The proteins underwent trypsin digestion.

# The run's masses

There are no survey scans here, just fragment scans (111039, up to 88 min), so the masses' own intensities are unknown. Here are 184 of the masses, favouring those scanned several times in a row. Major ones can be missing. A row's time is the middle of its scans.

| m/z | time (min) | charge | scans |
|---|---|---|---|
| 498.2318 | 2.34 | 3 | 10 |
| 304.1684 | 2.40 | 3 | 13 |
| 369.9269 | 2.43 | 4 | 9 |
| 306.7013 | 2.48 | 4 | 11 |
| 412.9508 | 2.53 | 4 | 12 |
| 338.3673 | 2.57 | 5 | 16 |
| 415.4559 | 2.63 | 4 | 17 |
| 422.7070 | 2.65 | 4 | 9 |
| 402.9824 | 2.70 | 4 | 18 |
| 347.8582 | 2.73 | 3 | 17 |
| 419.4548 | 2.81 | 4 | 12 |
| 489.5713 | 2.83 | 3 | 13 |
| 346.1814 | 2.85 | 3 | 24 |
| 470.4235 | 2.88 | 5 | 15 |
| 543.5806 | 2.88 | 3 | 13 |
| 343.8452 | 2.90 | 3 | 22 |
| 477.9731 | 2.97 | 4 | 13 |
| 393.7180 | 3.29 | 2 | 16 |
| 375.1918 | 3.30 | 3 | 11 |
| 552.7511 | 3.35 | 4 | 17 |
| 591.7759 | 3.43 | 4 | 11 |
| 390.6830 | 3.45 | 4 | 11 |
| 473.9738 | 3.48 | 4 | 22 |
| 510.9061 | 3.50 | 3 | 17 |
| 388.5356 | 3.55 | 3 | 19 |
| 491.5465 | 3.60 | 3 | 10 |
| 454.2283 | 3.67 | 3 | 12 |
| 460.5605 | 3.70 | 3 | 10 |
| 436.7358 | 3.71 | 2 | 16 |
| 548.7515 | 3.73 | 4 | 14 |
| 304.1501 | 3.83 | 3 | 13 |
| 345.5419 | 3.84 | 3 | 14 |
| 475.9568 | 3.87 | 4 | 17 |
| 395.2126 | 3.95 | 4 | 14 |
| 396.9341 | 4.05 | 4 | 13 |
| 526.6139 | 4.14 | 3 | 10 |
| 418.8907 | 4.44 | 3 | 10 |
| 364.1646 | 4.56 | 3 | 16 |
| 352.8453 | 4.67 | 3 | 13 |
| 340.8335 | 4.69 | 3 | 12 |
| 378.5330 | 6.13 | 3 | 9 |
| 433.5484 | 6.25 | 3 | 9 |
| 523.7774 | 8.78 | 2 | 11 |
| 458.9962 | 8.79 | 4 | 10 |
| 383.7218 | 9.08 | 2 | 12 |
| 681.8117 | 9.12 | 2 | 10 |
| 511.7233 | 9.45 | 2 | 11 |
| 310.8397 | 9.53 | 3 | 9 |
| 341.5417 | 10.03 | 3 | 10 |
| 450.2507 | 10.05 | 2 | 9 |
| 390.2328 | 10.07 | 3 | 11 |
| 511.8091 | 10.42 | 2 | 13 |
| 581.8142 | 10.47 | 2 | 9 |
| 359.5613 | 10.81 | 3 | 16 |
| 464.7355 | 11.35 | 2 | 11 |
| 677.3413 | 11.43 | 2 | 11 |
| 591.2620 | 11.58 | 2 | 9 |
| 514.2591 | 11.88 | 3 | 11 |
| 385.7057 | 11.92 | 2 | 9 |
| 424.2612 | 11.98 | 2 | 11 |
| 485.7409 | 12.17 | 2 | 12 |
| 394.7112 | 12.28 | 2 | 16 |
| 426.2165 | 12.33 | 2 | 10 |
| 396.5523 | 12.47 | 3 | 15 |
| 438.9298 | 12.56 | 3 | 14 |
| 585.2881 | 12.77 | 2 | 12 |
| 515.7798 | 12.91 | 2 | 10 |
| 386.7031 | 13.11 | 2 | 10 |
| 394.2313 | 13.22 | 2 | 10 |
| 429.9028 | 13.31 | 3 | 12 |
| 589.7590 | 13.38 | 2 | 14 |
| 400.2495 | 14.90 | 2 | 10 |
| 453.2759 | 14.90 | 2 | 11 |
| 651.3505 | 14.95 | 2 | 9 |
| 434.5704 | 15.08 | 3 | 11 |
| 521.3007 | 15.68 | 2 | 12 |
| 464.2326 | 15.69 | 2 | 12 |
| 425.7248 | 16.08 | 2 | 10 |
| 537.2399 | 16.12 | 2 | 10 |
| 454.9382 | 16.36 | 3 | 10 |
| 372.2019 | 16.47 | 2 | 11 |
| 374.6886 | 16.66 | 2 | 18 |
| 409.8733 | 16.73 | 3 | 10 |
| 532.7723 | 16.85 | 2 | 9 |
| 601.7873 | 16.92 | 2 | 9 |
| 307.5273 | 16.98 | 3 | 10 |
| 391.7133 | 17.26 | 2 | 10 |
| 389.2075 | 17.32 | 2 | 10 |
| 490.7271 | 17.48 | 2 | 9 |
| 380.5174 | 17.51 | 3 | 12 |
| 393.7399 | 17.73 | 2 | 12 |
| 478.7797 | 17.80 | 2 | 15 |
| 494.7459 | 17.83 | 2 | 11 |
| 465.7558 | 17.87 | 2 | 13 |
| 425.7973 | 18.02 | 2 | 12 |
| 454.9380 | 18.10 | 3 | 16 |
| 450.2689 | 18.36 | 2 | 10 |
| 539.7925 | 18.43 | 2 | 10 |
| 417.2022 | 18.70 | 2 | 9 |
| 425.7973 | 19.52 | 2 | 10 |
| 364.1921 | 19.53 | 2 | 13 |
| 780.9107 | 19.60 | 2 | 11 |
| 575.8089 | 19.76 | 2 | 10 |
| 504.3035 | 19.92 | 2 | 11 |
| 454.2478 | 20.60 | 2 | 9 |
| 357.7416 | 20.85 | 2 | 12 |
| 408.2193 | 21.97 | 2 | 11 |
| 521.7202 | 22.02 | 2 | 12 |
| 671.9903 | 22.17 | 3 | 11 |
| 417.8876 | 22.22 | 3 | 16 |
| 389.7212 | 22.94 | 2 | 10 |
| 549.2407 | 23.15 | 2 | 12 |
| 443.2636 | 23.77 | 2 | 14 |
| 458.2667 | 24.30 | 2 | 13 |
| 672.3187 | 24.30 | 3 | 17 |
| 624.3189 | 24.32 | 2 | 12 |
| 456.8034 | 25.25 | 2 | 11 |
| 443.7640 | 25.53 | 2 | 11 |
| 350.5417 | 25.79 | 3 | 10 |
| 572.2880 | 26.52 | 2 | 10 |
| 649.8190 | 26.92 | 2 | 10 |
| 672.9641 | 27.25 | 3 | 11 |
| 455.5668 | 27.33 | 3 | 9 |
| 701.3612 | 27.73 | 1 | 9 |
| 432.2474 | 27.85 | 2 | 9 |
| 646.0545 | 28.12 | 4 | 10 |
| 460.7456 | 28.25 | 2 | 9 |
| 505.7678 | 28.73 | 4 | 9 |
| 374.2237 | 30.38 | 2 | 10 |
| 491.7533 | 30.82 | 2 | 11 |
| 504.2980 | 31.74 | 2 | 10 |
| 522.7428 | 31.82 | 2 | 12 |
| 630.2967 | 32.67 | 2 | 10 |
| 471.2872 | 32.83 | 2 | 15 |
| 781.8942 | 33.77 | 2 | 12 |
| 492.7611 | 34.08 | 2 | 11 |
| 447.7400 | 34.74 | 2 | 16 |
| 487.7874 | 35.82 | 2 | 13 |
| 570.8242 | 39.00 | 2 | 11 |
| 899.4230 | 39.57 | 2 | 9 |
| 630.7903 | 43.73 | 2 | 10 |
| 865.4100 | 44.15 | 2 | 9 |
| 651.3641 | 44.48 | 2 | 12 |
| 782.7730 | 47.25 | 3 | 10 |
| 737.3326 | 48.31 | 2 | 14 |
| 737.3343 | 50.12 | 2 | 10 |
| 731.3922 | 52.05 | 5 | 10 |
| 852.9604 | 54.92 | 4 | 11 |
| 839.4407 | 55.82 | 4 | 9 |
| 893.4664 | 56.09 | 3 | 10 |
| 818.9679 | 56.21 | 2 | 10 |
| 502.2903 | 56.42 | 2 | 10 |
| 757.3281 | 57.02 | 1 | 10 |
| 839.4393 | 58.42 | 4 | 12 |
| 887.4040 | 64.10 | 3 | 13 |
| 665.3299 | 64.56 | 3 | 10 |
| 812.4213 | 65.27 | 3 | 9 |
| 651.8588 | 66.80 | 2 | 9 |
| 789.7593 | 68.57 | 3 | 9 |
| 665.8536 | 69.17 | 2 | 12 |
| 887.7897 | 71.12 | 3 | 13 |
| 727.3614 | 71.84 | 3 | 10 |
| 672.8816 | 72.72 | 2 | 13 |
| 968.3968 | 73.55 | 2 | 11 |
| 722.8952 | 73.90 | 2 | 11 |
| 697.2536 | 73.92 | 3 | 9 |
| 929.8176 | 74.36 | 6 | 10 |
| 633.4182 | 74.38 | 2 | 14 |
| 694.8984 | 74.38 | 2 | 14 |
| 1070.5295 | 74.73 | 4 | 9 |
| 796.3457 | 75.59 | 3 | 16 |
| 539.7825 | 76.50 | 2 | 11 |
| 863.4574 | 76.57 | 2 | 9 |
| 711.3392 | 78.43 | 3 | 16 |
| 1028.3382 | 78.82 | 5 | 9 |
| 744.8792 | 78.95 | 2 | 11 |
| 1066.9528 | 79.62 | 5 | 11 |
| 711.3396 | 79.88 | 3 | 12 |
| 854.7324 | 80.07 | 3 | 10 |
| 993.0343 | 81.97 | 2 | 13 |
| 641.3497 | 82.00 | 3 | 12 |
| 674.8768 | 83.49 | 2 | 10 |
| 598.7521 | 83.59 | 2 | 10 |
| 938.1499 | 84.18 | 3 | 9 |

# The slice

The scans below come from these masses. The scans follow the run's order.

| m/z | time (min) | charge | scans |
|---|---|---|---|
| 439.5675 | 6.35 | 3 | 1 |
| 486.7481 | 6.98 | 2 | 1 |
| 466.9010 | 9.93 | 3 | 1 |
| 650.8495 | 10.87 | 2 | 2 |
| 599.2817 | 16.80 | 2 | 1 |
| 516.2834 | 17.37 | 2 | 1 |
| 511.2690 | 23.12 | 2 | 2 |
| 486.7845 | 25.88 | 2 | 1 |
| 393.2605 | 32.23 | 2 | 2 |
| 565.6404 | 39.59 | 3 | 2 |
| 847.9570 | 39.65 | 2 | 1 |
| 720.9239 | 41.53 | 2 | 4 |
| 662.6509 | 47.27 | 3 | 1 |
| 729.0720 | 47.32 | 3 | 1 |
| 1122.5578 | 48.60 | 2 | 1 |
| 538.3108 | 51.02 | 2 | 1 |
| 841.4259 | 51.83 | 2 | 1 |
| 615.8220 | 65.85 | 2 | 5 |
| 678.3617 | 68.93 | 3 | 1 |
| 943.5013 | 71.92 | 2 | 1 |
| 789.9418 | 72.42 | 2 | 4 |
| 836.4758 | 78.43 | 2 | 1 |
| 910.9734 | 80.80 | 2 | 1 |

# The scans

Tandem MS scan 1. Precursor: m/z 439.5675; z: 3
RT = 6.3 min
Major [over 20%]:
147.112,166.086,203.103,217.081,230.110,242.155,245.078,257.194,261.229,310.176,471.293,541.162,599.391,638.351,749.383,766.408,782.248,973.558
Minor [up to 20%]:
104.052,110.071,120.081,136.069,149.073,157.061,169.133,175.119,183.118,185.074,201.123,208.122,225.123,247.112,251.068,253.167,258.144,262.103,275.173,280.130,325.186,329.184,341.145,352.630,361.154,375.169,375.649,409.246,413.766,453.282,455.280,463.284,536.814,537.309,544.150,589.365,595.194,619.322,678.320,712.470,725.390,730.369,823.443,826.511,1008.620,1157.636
Assignments: 217.081 (a2); 471.293 (y4); 147.112 (y1); 245.078 (b2); 973.558 (y8); 599.391 (y5); 258.144 (y2-17); 826.511 (y7); 1008.620 (y9-64); 104.052 (immonium M); 325.186 (y8^3); 536.814 (y9^2); 275.173 (y2); 375.169 (internal-M[Oxidation]NI); 712.470 (y6); 361.154 (internal-VM[Oxidation]N); 413.766 (y7^2); 453.282 (y4-18)
Sequence: DEVM[Oxidation]NIKPVQK - 99%

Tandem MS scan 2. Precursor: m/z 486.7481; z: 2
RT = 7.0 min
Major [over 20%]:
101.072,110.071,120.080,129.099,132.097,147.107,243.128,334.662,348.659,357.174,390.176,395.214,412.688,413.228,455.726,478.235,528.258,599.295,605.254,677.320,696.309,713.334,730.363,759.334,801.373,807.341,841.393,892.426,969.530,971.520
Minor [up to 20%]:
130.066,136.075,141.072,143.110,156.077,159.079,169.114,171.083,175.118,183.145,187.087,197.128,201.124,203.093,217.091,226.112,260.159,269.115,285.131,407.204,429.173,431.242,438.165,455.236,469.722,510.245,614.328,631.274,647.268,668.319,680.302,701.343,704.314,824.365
Assignments: 841.393 (b7); 713.334 (b6); 110.071 (immonium H); 357.174 (b6^2); 413.228 (b3); 348.659 (b6-17^2); 478.235 (precursor-17^2); 412.688 (b7-17^2); 599.295 (b5); 395.214 (b3-18); 528.258 (b4); 696.309 (b6-17); 120.080 (immonium F); 824.365 (b7-17); 260.159 (y2); 510.245 (b4-18); 429.173 (internal-N[Deamidated]ANQ); 680.302 (y6-17)
Sequence: KFHN[Deamidated]ANQL - 90%

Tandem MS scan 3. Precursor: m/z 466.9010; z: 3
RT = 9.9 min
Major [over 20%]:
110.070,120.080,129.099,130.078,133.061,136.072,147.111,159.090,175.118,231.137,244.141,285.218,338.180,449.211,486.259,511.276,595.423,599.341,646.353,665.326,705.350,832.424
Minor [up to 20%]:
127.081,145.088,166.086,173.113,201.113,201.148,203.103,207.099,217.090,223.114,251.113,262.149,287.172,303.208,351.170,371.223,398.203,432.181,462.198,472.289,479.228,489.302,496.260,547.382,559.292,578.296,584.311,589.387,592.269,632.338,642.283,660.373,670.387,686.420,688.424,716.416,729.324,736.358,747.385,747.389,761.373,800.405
Assignments: 147.111 (y1); 486.259 (b4); 599.341 (b5); 665.326 (y6-64); 351.170 (y3); 479.228 (y4); 729.324 (y6); 642.283 (y5); 578.296 (y10^2); 736.358 (y7-64); 462.198 (y4-17); 670.387 (b6); 287.172 (y3-64)
Sequence: KDELIASYQGM[Oxidation]K - 90%

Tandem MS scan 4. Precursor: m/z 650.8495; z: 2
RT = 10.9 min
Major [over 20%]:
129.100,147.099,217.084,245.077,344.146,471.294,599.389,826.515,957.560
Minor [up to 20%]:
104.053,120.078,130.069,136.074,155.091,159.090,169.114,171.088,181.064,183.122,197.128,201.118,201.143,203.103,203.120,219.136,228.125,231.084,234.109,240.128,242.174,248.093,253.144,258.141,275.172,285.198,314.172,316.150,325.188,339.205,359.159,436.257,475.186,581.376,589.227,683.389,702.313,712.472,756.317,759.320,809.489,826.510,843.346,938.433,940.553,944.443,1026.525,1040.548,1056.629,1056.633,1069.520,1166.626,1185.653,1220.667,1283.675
Against scan 1, the neutral mass is about 16.00 Da lighter. The peaks in common include that scan's b2, y2, y4, y5, y6 and y7. Shifted by that mass: scan 1's y8 to 957.560.
Assignments: 245.077 (b2); 471.294 (y4); 957.560 (y8); 217.084 (a2); 344.146 (b3); 826.515 (y7); 599.389 (y5); 712.472 (y6); 325.188 (internal-PVQ); 1056.629 (y9); 809.489 (y7-17); 275.172 (y2); 702.313 (b6); 589.227 (b5); 104.053 (immonium M); 475.186 (b4); 1026.525 (b9); 316.150 (a3); 197.128 (internal-PV)
Sequence: DEVMNIKPVQK - 99%

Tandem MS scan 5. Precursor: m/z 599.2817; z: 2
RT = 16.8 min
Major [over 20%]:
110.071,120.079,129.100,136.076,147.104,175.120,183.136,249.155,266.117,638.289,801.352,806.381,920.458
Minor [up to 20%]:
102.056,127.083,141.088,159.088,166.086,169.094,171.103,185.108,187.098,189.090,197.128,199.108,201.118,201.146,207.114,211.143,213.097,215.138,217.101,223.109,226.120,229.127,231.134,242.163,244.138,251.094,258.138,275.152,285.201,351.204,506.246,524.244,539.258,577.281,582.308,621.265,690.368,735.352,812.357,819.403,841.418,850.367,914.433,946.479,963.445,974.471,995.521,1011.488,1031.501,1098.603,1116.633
Assignments: 801.352 (y6); 136.076 (immonium Y); 638.289 (y5); 266.117 (b3-18); 175.120 (y1); 914.433 (y7); 102.056 (a1); 524.244 (y4); 506.246 (y8^2); 621.265 (y5-17); 1011.488 (y8)
Sequence: EGPLYNYADR - 99%

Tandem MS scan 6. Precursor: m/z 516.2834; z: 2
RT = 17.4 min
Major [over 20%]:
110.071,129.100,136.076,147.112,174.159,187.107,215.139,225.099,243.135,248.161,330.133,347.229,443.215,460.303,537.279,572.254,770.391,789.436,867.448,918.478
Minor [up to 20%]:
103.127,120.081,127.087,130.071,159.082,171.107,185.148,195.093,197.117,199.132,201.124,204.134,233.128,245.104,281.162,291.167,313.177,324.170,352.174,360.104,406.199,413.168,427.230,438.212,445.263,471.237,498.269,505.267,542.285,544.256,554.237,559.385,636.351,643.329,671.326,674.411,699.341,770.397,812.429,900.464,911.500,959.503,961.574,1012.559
Assignments: 918.478 (y8); 789.436 (y7); 215.139 (a2); 330.133 (internal-DDV); 443.215 (internal-DDVL); 243.135 (b2); 147.112 (y1); 347.229 (y3); 248.161 (y2); 867.448 (b8-18); 572.254 (b5); 674.411 (y6); 900.464 (y8-18); 559.385 (y5); 360.104 (internal-EDD)
Sequence: IEDDVLVTK - 99%
Probable co-eluting peptide: SHVNVVVIGHVDSGK [z=3] - 204.134 (y2); 225.099 (b2); 291.167 (y3); 438.212 (b4); 537.279 (b5); 636.351 (b6); 699.341 (y7); 812.429 (y8); 911.500 (y9)

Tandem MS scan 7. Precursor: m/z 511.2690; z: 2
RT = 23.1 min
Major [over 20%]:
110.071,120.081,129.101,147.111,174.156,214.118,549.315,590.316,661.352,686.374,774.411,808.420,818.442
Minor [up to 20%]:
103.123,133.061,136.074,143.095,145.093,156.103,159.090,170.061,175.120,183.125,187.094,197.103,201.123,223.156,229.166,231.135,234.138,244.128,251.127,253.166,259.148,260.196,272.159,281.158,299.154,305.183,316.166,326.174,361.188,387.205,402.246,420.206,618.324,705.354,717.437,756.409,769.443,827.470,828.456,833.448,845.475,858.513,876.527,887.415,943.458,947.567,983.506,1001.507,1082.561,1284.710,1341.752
Assignments: 129.101 (y1-18); 808.420 (y8); 590.316 (y6); 661.352 (y7); 120.081 (immonium F); 214.118 (b2); 147.111 (y1); 420.206 (y4); 305.183 (y3); 361.188 (b3)
Sequence: VNFAGLDASK - 99%

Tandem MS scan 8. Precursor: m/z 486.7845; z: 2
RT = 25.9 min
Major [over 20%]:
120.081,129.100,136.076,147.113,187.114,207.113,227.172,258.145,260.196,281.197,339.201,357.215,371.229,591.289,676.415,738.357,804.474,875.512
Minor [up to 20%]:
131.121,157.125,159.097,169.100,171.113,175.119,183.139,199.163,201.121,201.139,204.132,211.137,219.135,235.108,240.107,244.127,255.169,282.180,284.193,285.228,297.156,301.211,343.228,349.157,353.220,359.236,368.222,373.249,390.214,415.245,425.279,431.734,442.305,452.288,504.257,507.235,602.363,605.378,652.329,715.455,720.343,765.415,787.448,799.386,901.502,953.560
Assignments: 120.081 (immonium F); 804.474 (y7); 875.512 (y8); 676.415 (y6); 175.119 (y1); 605.378 (y5); 169.100 (b2); 297.156 (b3); 787.448 (y7-17)
Sequence: PAQAFVALR - 99%

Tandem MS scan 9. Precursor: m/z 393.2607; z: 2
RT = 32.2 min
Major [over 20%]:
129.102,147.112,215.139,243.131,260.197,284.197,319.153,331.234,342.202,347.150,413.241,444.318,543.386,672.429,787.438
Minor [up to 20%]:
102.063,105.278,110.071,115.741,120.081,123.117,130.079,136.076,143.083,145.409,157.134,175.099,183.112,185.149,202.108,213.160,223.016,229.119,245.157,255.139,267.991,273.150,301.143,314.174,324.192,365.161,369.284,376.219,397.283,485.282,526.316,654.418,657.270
Assignments: 672.429 (y6); 543.386 (y5); 215.139 (a2); 243.131 (b2); 129.102 (y1-18); 284.197 (internal-VLA); 147.112 (y1); 413.241 (internal-EVLA); 444.318 (y4); 260.197 (y2); 331.234 (y3); 342.202 (b3); 213.160 (internal-VL); 654.418 (y6-18); 324.192 (b3-18); 229.119 (internal-EV); 397.283 (internal-VLAI)
Sequence: IEVLAIK - 99%

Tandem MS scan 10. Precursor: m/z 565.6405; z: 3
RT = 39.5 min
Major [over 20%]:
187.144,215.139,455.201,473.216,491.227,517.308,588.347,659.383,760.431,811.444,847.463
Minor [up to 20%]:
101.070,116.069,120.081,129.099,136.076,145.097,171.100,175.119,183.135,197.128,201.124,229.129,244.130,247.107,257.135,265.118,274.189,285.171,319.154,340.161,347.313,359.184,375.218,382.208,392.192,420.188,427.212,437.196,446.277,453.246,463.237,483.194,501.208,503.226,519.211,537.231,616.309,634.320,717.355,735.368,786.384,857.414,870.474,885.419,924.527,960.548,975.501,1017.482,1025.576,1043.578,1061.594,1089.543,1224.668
Assignments: 187.144 (a2); 588.347 (y6); 847.463 (y9); 517.308 (y5); 659.383 (y7); 215.139 (b2); 760.431 (y8); 446.277 (y4); 717.355 (b8-18); 960.548 (y10); 1061.594 (y11); 453.246 (b6-18); 616.309 (b7-18); 136.076 (immonium Y); 634.320 (b7); 175.119 (y1); 735.368 (b8); 1224.668 (y12); 201.124 (internal-LS); 382.208 (b5-18); 274.189 (y2); 1043.578 (y11-18); 265.118 (internal-YT); 247.107 (internal-YT-18); 244.130 (internal-TAA); 197.128 (b2-18)
Sequence: TIAGGAYTLSTAAAATVR - 99%

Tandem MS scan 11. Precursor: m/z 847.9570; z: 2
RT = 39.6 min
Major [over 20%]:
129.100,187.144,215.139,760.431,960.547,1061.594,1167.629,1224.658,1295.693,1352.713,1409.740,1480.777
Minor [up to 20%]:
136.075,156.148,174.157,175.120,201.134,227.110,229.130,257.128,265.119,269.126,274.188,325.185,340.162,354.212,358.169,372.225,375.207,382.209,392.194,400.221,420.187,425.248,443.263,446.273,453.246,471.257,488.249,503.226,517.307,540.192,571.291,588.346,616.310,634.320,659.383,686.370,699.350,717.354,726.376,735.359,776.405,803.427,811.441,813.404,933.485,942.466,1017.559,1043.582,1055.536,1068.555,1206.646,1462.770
The same neutral mass as scan 10, in a different charge state and at about the same time. Recurring here: that scan's y4, y5, y6, y7, y8, y10, y11 and y12.
Assignments: 1061.594 (y11); 1224.658 (y12); 187.144 (a2); 960.547 (y10); 1480.777 (y16); 1409.740 (y15); 760.431 (y8); 215.139 (b2); 1295.693 (y13); 1352.713 (y14); 453.246 (b6-18); 659.383 (y7); 588.346 (y6); 616.310 (b7-18); 136.075 (immonium Y); 175.120 (y1); 517.307 (y5); 382.209 (b5-18); 446.273 (y4); 1206.646 (y12-18); 717.354 (b8-18); 471.257 (b6); 325.185 (b4-18); 443.263 (a6); 1043.582 (y11-18); 634.320 (b7); 1462.770 (y16-18); 400.221 (b5); 372.225 (a5); 274.188 (y2); 265.119 (internal-YT)
Sequence: TIAGGAYTLSTAAAATVR - 99%

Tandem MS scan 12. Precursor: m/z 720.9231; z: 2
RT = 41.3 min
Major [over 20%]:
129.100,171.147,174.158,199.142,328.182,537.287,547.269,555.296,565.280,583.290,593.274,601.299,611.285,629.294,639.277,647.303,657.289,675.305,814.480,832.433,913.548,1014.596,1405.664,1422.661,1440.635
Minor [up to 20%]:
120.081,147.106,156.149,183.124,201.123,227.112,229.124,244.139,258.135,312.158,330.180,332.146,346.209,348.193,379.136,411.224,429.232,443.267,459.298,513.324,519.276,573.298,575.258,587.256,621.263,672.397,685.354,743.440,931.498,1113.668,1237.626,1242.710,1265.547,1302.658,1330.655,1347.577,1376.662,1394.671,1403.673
Assignments: 1014.596 (y10); 199.142 (b2); 814.480 (y8); 171.147 (a2); 328.182 (b3); 913.548 (y9); 1242.710 (y12); 743.440 (y7); 1113.668 (y11); 346.209 (y3); 459.298 (y4); 672.397 (y6); 429.232 (internal-VEVT)
Sequence: VVEVTVAANVLAQK - 99%

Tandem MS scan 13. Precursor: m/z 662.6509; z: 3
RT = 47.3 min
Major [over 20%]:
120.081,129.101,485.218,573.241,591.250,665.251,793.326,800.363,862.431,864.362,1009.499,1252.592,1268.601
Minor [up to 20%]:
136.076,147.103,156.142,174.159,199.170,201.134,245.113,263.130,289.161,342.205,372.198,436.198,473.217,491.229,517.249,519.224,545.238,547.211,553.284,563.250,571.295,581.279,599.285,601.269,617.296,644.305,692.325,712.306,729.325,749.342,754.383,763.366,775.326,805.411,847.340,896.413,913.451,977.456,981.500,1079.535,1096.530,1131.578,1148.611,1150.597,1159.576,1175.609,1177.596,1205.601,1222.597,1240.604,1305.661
Assignments: 120.081 (immonium F); 864.362 (y8); 800.363 (y8-64); 1009.499 (b9); 862.431 (b8); 793.326 (y7); 729.325 (y7-64); 692.325 (b6); 601.269 (y6-64); 553.284 (b10-17^2); 913.451 (y9-64); 981.500 (a9); 977.456 (y9); 805.411 (b7); 436.198 (y4); 372.198 (y4-64); 1175.609 (b11-18); 847.340 (y8-17); 289.161 (y3)
Sequence: SDKDFVIGFIAQNDM[Oxidation]GGR - 90%

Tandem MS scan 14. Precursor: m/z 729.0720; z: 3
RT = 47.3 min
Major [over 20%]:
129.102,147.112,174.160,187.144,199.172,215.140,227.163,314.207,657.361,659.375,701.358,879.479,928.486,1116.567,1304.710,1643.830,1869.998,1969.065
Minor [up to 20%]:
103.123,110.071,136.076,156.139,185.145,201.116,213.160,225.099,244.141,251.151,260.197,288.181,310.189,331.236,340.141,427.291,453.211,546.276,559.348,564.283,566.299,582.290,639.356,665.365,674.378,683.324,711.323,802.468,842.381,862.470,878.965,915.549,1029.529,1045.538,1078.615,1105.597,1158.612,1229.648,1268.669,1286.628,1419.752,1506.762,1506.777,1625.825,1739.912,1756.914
Assignments: 129.102 (y1-18); 1304.710 (y11); 187.144 (a2); 215.140 (b2); 1643.830 (y14); 701.358 (y12-18^2); 314.207 (b3); 1869.998 (y16); 879.479 (b8); 1969.065 (y17); 147.112 (y1); 1078.615 (y9); 802.468 (y7); 136.076 (immonium Y); 1625.825 (y14-18); 110.071 (immonium H); 674.378 (y6); 878.965 (y15^2); 1105.597 (b10); 1739.912 (y15-17); 427.291 (b4); 915.549 (y8); 251.151 (internal-LH); 1268.669 (b11); 1506.762 (y13); 260.197 (y2); 559.348 (y5); 213.160 (internal-LV); 1419.752 (y12); 331.236 (y3); 1756.914 (y15); 453.211 (internal-LHSD); 862.470 (b15^2); 225.099 (internal-HS)
Sequence: TLVILHSDPEYLKDVEALK with an M+2 precursor - 99%

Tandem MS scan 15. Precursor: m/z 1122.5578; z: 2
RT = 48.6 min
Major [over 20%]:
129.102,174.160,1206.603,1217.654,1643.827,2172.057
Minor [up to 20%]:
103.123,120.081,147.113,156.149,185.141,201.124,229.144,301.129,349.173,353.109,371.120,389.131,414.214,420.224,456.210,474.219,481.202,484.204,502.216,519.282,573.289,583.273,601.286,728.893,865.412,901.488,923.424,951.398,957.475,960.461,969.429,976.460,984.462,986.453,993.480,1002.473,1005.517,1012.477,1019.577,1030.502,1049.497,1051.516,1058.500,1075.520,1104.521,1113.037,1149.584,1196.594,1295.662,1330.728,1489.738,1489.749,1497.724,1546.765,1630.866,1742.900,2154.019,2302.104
Assignments: 1643.827 (y17); 129.102 (y1-18); 1206.603 (y12); 484.204 (b5-18); 1005.517 (y9); 1742.900 (y18); 371.120 (b4-18); 1489.749 (y15); 1149.584 (y11); 502.216 (b5); 349.173 (y3); 519.282 (y5); 573.289 (a6); 120.081 (immonium F); 474.219 (a5); 147.113 (y1); 1546.765 (y16); 601.286 (b6); 1075.520 (y10-17); 389.131 (b4); 583.273 (b6-18)
Sequence: EDGSIVPGPSVGGSPEFIAVSDK - 99%

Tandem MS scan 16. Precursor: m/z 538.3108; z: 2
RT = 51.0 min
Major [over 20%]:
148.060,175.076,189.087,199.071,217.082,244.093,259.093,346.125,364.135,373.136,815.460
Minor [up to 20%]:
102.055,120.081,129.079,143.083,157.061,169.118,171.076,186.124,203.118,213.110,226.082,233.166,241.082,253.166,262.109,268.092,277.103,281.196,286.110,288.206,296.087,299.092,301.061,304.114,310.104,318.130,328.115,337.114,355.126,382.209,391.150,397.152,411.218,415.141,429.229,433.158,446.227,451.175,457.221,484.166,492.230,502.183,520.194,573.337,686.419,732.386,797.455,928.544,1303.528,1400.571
Assignments: 815.460 (y7); 120.081 (immonium F); 233.166 (a2); 573.337 (y5); 686.419 (y6); 102.055 (immonium E); 288.206 (y2); 928.544 (y8); 797.455 (y7-18)
Sequence: FLELGVELR - 90%

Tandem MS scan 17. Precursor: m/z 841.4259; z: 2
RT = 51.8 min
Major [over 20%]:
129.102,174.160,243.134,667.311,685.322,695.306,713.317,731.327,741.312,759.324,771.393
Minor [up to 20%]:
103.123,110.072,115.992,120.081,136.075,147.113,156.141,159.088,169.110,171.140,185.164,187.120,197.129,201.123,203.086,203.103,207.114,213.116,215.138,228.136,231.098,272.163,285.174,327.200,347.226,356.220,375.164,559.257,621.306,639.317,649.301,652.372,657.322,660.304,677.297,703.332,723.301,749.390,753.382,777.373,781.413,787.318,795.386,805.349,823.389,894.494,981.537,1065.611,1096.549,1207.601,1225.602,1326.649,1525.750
Assignments: 129.102 (y1-18); 243.134 (b2); 1096.549 (y10); 215.138 (a2); 1225.602 (y11); 1326.649 (y12); 120.081 (immonium F); 781.413 (y7); 652.372 (y6); 981.537 (y9); 894.494 (y8); 147.113 (y1); 1207.601 (y11-18); 356.220 (b3); 347.226 (y3)
Sequence: LELTEN[Deamidated]SLEFSALSK - 99%

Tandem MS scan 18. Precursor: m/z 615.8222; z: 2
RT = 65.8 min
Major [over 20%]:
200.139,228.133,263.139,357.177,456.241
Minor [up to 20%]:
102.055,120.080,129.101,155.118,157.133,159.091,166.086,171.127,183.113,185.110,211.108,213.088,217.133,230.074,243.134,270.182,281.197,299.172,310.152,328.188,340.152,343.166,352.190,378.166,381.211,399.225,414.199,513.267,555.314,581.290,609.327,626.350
Assignments: 263.139 (y2); 200.139 (a2); 357.177 (b3); 228.133 (b2); 456.241 (b4); 378.166 (y3); 626.350 (b6); 555.314 (b5); 414.199 (internal-AIND); 609.327 (b6-17); 399.225 (internal-EVVA); 328.188 (internal-EVV); 120.080 (immonium F); 213.088 (internal-DP); 166.086 (y1); 340.152 (b3-17); 270.182 (internal-VVA); 299.172 (internal-AIN); 243.134 (internal-IE); 102.055 (immonium E); 211.108 (b2-17)
Sequence: NIEVVAINDPF - 99%

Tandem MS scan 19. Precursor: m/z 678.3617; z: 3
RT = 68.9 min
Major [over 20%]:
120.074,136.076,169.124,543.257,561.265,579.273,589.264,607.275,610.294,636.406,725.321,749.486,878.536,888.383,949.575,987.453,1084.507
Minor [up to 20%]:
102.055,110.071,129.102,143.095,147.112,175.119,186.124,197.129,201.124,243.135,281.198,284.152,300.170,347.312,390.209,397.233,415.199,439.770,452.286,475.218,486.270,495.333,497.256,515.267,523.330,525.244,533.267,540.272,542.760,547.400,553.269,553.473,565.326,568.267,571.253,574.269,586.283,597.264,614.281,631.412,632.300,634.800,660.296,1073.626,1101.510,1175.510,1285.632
Assignments: 888.383 (y7); 610.294 (y5); 1084.507 (y9); 725.321 (y6); 136.076 (immonium Y); 878.536 (b9); 636.406 (b7); 949.575 (b10); 987.453 (y8); 749.486 (b8); 197.129 (internal-PV); 102.055 (immonium E); 542.760 (y9^2); 523.330 (b6); 452.286 (internal-PALGL); 475.218 (internal-PVYD); 553.269 (y4); 175.119 (y1); 243.135 (internal-LE); 495.333 (a6); 390.209 (y3)
Sequence: APALGLLLEAPVYDGYNTR - 99%

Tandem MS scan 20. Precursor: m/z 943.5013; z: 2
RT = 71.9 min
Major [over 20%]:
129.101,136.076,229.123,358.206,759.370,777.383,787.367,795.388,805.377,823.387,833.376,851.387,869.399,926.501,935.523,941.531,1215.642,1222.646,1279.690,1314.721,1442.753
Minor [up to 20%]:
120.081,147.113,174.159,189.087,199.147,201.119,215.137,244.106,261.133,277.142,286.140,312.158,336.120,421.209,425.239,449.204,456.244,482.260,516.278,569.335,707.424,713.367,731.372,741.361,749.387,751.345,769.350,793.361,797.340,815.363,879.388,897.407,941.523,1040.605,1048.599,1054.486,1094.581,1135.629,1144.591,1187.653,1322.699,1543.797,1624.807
Assignments: 1279.690 (y13); 1222.646 (y12); 129.101 (y1-18); 1442.753 (y14); 136.076 (immonium Y); 935.523 (y9); 120.081 (immonium F); 201.119 (a2); 147.113 (y1); 1135.629 (y11); 425.239 (b4-18); 713.367 (y14-17^2); 1048.599 (y10); 1543.797 (y15)
Sequence: IDITYGSSLDIFGGSLVK with an M+1 precursor - 90%

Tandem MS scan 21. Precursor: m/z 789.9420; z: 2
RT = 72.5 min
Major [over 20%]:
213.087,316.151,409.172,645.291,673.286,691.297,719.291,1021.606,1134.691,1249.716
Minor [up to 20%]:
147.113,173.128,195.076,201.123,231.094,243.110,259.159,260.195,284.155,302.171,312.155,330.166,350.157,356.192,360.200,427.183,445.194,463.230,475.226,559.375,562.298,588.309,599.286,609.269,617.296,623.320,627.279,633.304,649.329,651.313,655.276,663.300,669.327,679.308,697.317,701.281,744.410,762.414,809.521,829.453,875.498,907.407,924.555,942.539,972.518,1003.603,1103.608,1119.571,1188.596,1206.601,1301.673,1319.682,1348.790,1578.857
Assignments: 1021.606 (y9); 1249.716 (y11); 213.087 (b2-18); 316.151 (internal-TVD); 1134.691 (y10); 445.194 (b4); 330.166 (b3); 312.155 (b3-18); 809.521 (y7); 147.113 (y1); 260.195 (y2); 562.298 (internal-PDHLV); 559.375 (y5); 1188.596 (b11-18); 1206.601 (b11); 231.094 (b2); 427.183 (b4-18); 1301.673 (b12-18); 463.230 (internal-LPDH); 649.329 (internal-PDHLVS); 1119.571 (b10); 924.555 (y8); 907.407 (b8); 1003.603 (y9-18); 302.171 (a3); 1319.682 (b12); 1348.790 (y12)
Sequence: [Acetyl]-STVDLPDHLVSLLK - 99%

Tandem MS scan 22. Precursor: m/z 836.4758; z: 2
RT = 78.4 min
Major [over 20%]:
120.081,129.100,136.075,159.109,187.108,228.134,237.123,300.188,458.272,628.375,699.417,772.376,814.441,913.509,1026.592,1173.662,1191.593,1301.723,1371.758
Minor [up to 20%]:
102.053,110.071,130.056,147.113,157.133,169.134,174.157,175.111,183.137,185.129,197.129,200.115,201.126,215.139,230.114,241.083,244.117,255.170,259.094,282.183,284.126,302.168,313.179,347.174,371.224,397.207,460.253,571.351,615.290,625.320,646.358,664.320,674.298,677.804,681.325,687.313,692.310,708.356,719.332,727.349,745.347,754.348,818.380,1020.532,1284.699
Assignments: 1026.592 (y10); 1173.662 (y11); 913.509 (y9); 814.441 (y8); 699.417 (y7); 300.188 (b3); 1301.723 (y12); 187.108 (b2); 120.081 (immonium F); 628.375 (y6); 458.272 (y4); 1284.699 (y12-17); 185.129 (internal-LA); 371.224 (b4); 197.129 (internal-PV); 646.358 (b6); 157.133 (internal-LA-28); 460.253 (internal-LAQF); 169.134 (internal-PV-28); 282.183 (b3-18); 302.168 (y3); 347.174 (internal-AQF); 571.351 (y5)
Sequence: SVLAQFLVDAGIRPVS - 99%

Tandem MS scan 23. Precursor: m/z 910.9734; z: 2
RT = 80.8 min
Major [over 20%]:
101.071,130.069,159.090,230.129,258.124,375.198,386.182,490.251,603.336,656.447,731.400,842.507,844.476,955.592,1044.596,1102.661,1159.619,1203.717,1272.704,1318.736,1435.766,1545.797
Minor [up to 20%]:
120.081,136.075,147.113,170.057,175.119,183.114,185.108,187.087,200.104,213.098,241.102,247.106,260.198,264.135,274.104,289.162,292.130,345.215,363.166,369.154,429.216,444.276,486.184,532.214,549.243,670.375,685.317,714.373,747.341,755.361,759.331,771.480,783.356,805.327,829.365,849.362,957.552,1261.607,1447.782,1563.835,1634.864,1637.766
Assignments: 1159.619 (y10); 1272.704 (y11); 1435.766 (y12); 159.090 (immonium W); 1044.596 (y9); 101.071 (immonium Q); 386.182 (b3); 844.476 (y7); 603.336 (y5); 731.400 (y6); 1545.797 (y13-18); 258.124 (b2); 230.129 (a2); 490.251 (y4); 714.373 (y6-17); 260.198 (y2); 264.135 (internal-QY-28); 369.154 (b3-17); 136.075 (immonium Y); 147.113 (y1); 549.243 (b4); 957.552 (y8); 292.130 (internal-QY); 200.104 (internal-AQ); 363.166 (internal-AQY); 1563.835 (y13); 532.214 (b4-17); 1634.864 (y14)
Sequence: WAQYLDSLLQLDDLK - 99%

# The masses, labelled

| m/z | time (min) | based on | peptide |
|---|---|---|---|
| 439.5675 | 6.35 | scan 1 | DEVM[Oxidation]NIKPVQK |
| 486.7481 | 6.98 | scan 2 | KFHN[Deamidated]ANQL |
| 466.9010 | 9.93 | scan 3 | KDELIASYQGM[Oxidation]K |
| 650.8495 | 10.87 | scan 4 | DEVMNIKPVQK |
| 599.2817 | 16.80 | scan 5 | EGPLYNYADR |
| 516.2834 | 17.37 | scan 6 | IEDDVLVTK |
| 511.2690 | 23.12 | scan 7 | VNFAGLDASK |
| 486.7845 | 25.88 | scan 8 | PAQAFVALR |
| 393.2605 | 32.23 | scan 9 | IEVLAIK |
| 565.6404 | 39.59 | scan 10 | TIAGGAYTLSTAAAATVR |
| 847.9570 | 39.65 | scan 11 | TIAGGAYTLSTAAAATVR |
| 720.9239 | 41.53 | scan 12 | VVEVTVAANVLAQK |
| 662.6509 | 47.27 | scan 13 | SDKDFVIGFIAQNDM[Oxidation]GGR |
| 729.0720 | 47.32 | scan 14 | TLVILHSDPEYLKDVEALK with an M+2 precursor |
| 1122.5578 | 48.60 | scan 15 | EDGSIVPGPSVGGSPEFIAVSDK |
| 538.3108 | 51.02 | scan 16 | FLELGVELR |
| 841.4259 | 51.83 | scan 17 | LELTEN[Deamidated]SLEFSALSK |
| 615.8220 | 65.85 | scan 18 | NIEVVAINDPF |
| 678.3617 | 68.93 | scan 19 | APALGLLLEAPVYDGYNTR |
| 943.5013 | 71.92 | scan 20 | IDITYGSSLDIFGGSLVK with an M+1 precursor |
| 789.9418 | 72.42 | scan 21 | [Acetyl]-STVDLPDHLVSLLK |
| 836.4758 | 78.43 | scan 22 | SVLAQFLVDAGIRPVS |
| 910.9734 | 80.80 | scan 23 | WAQYLDSLLQLDDLK |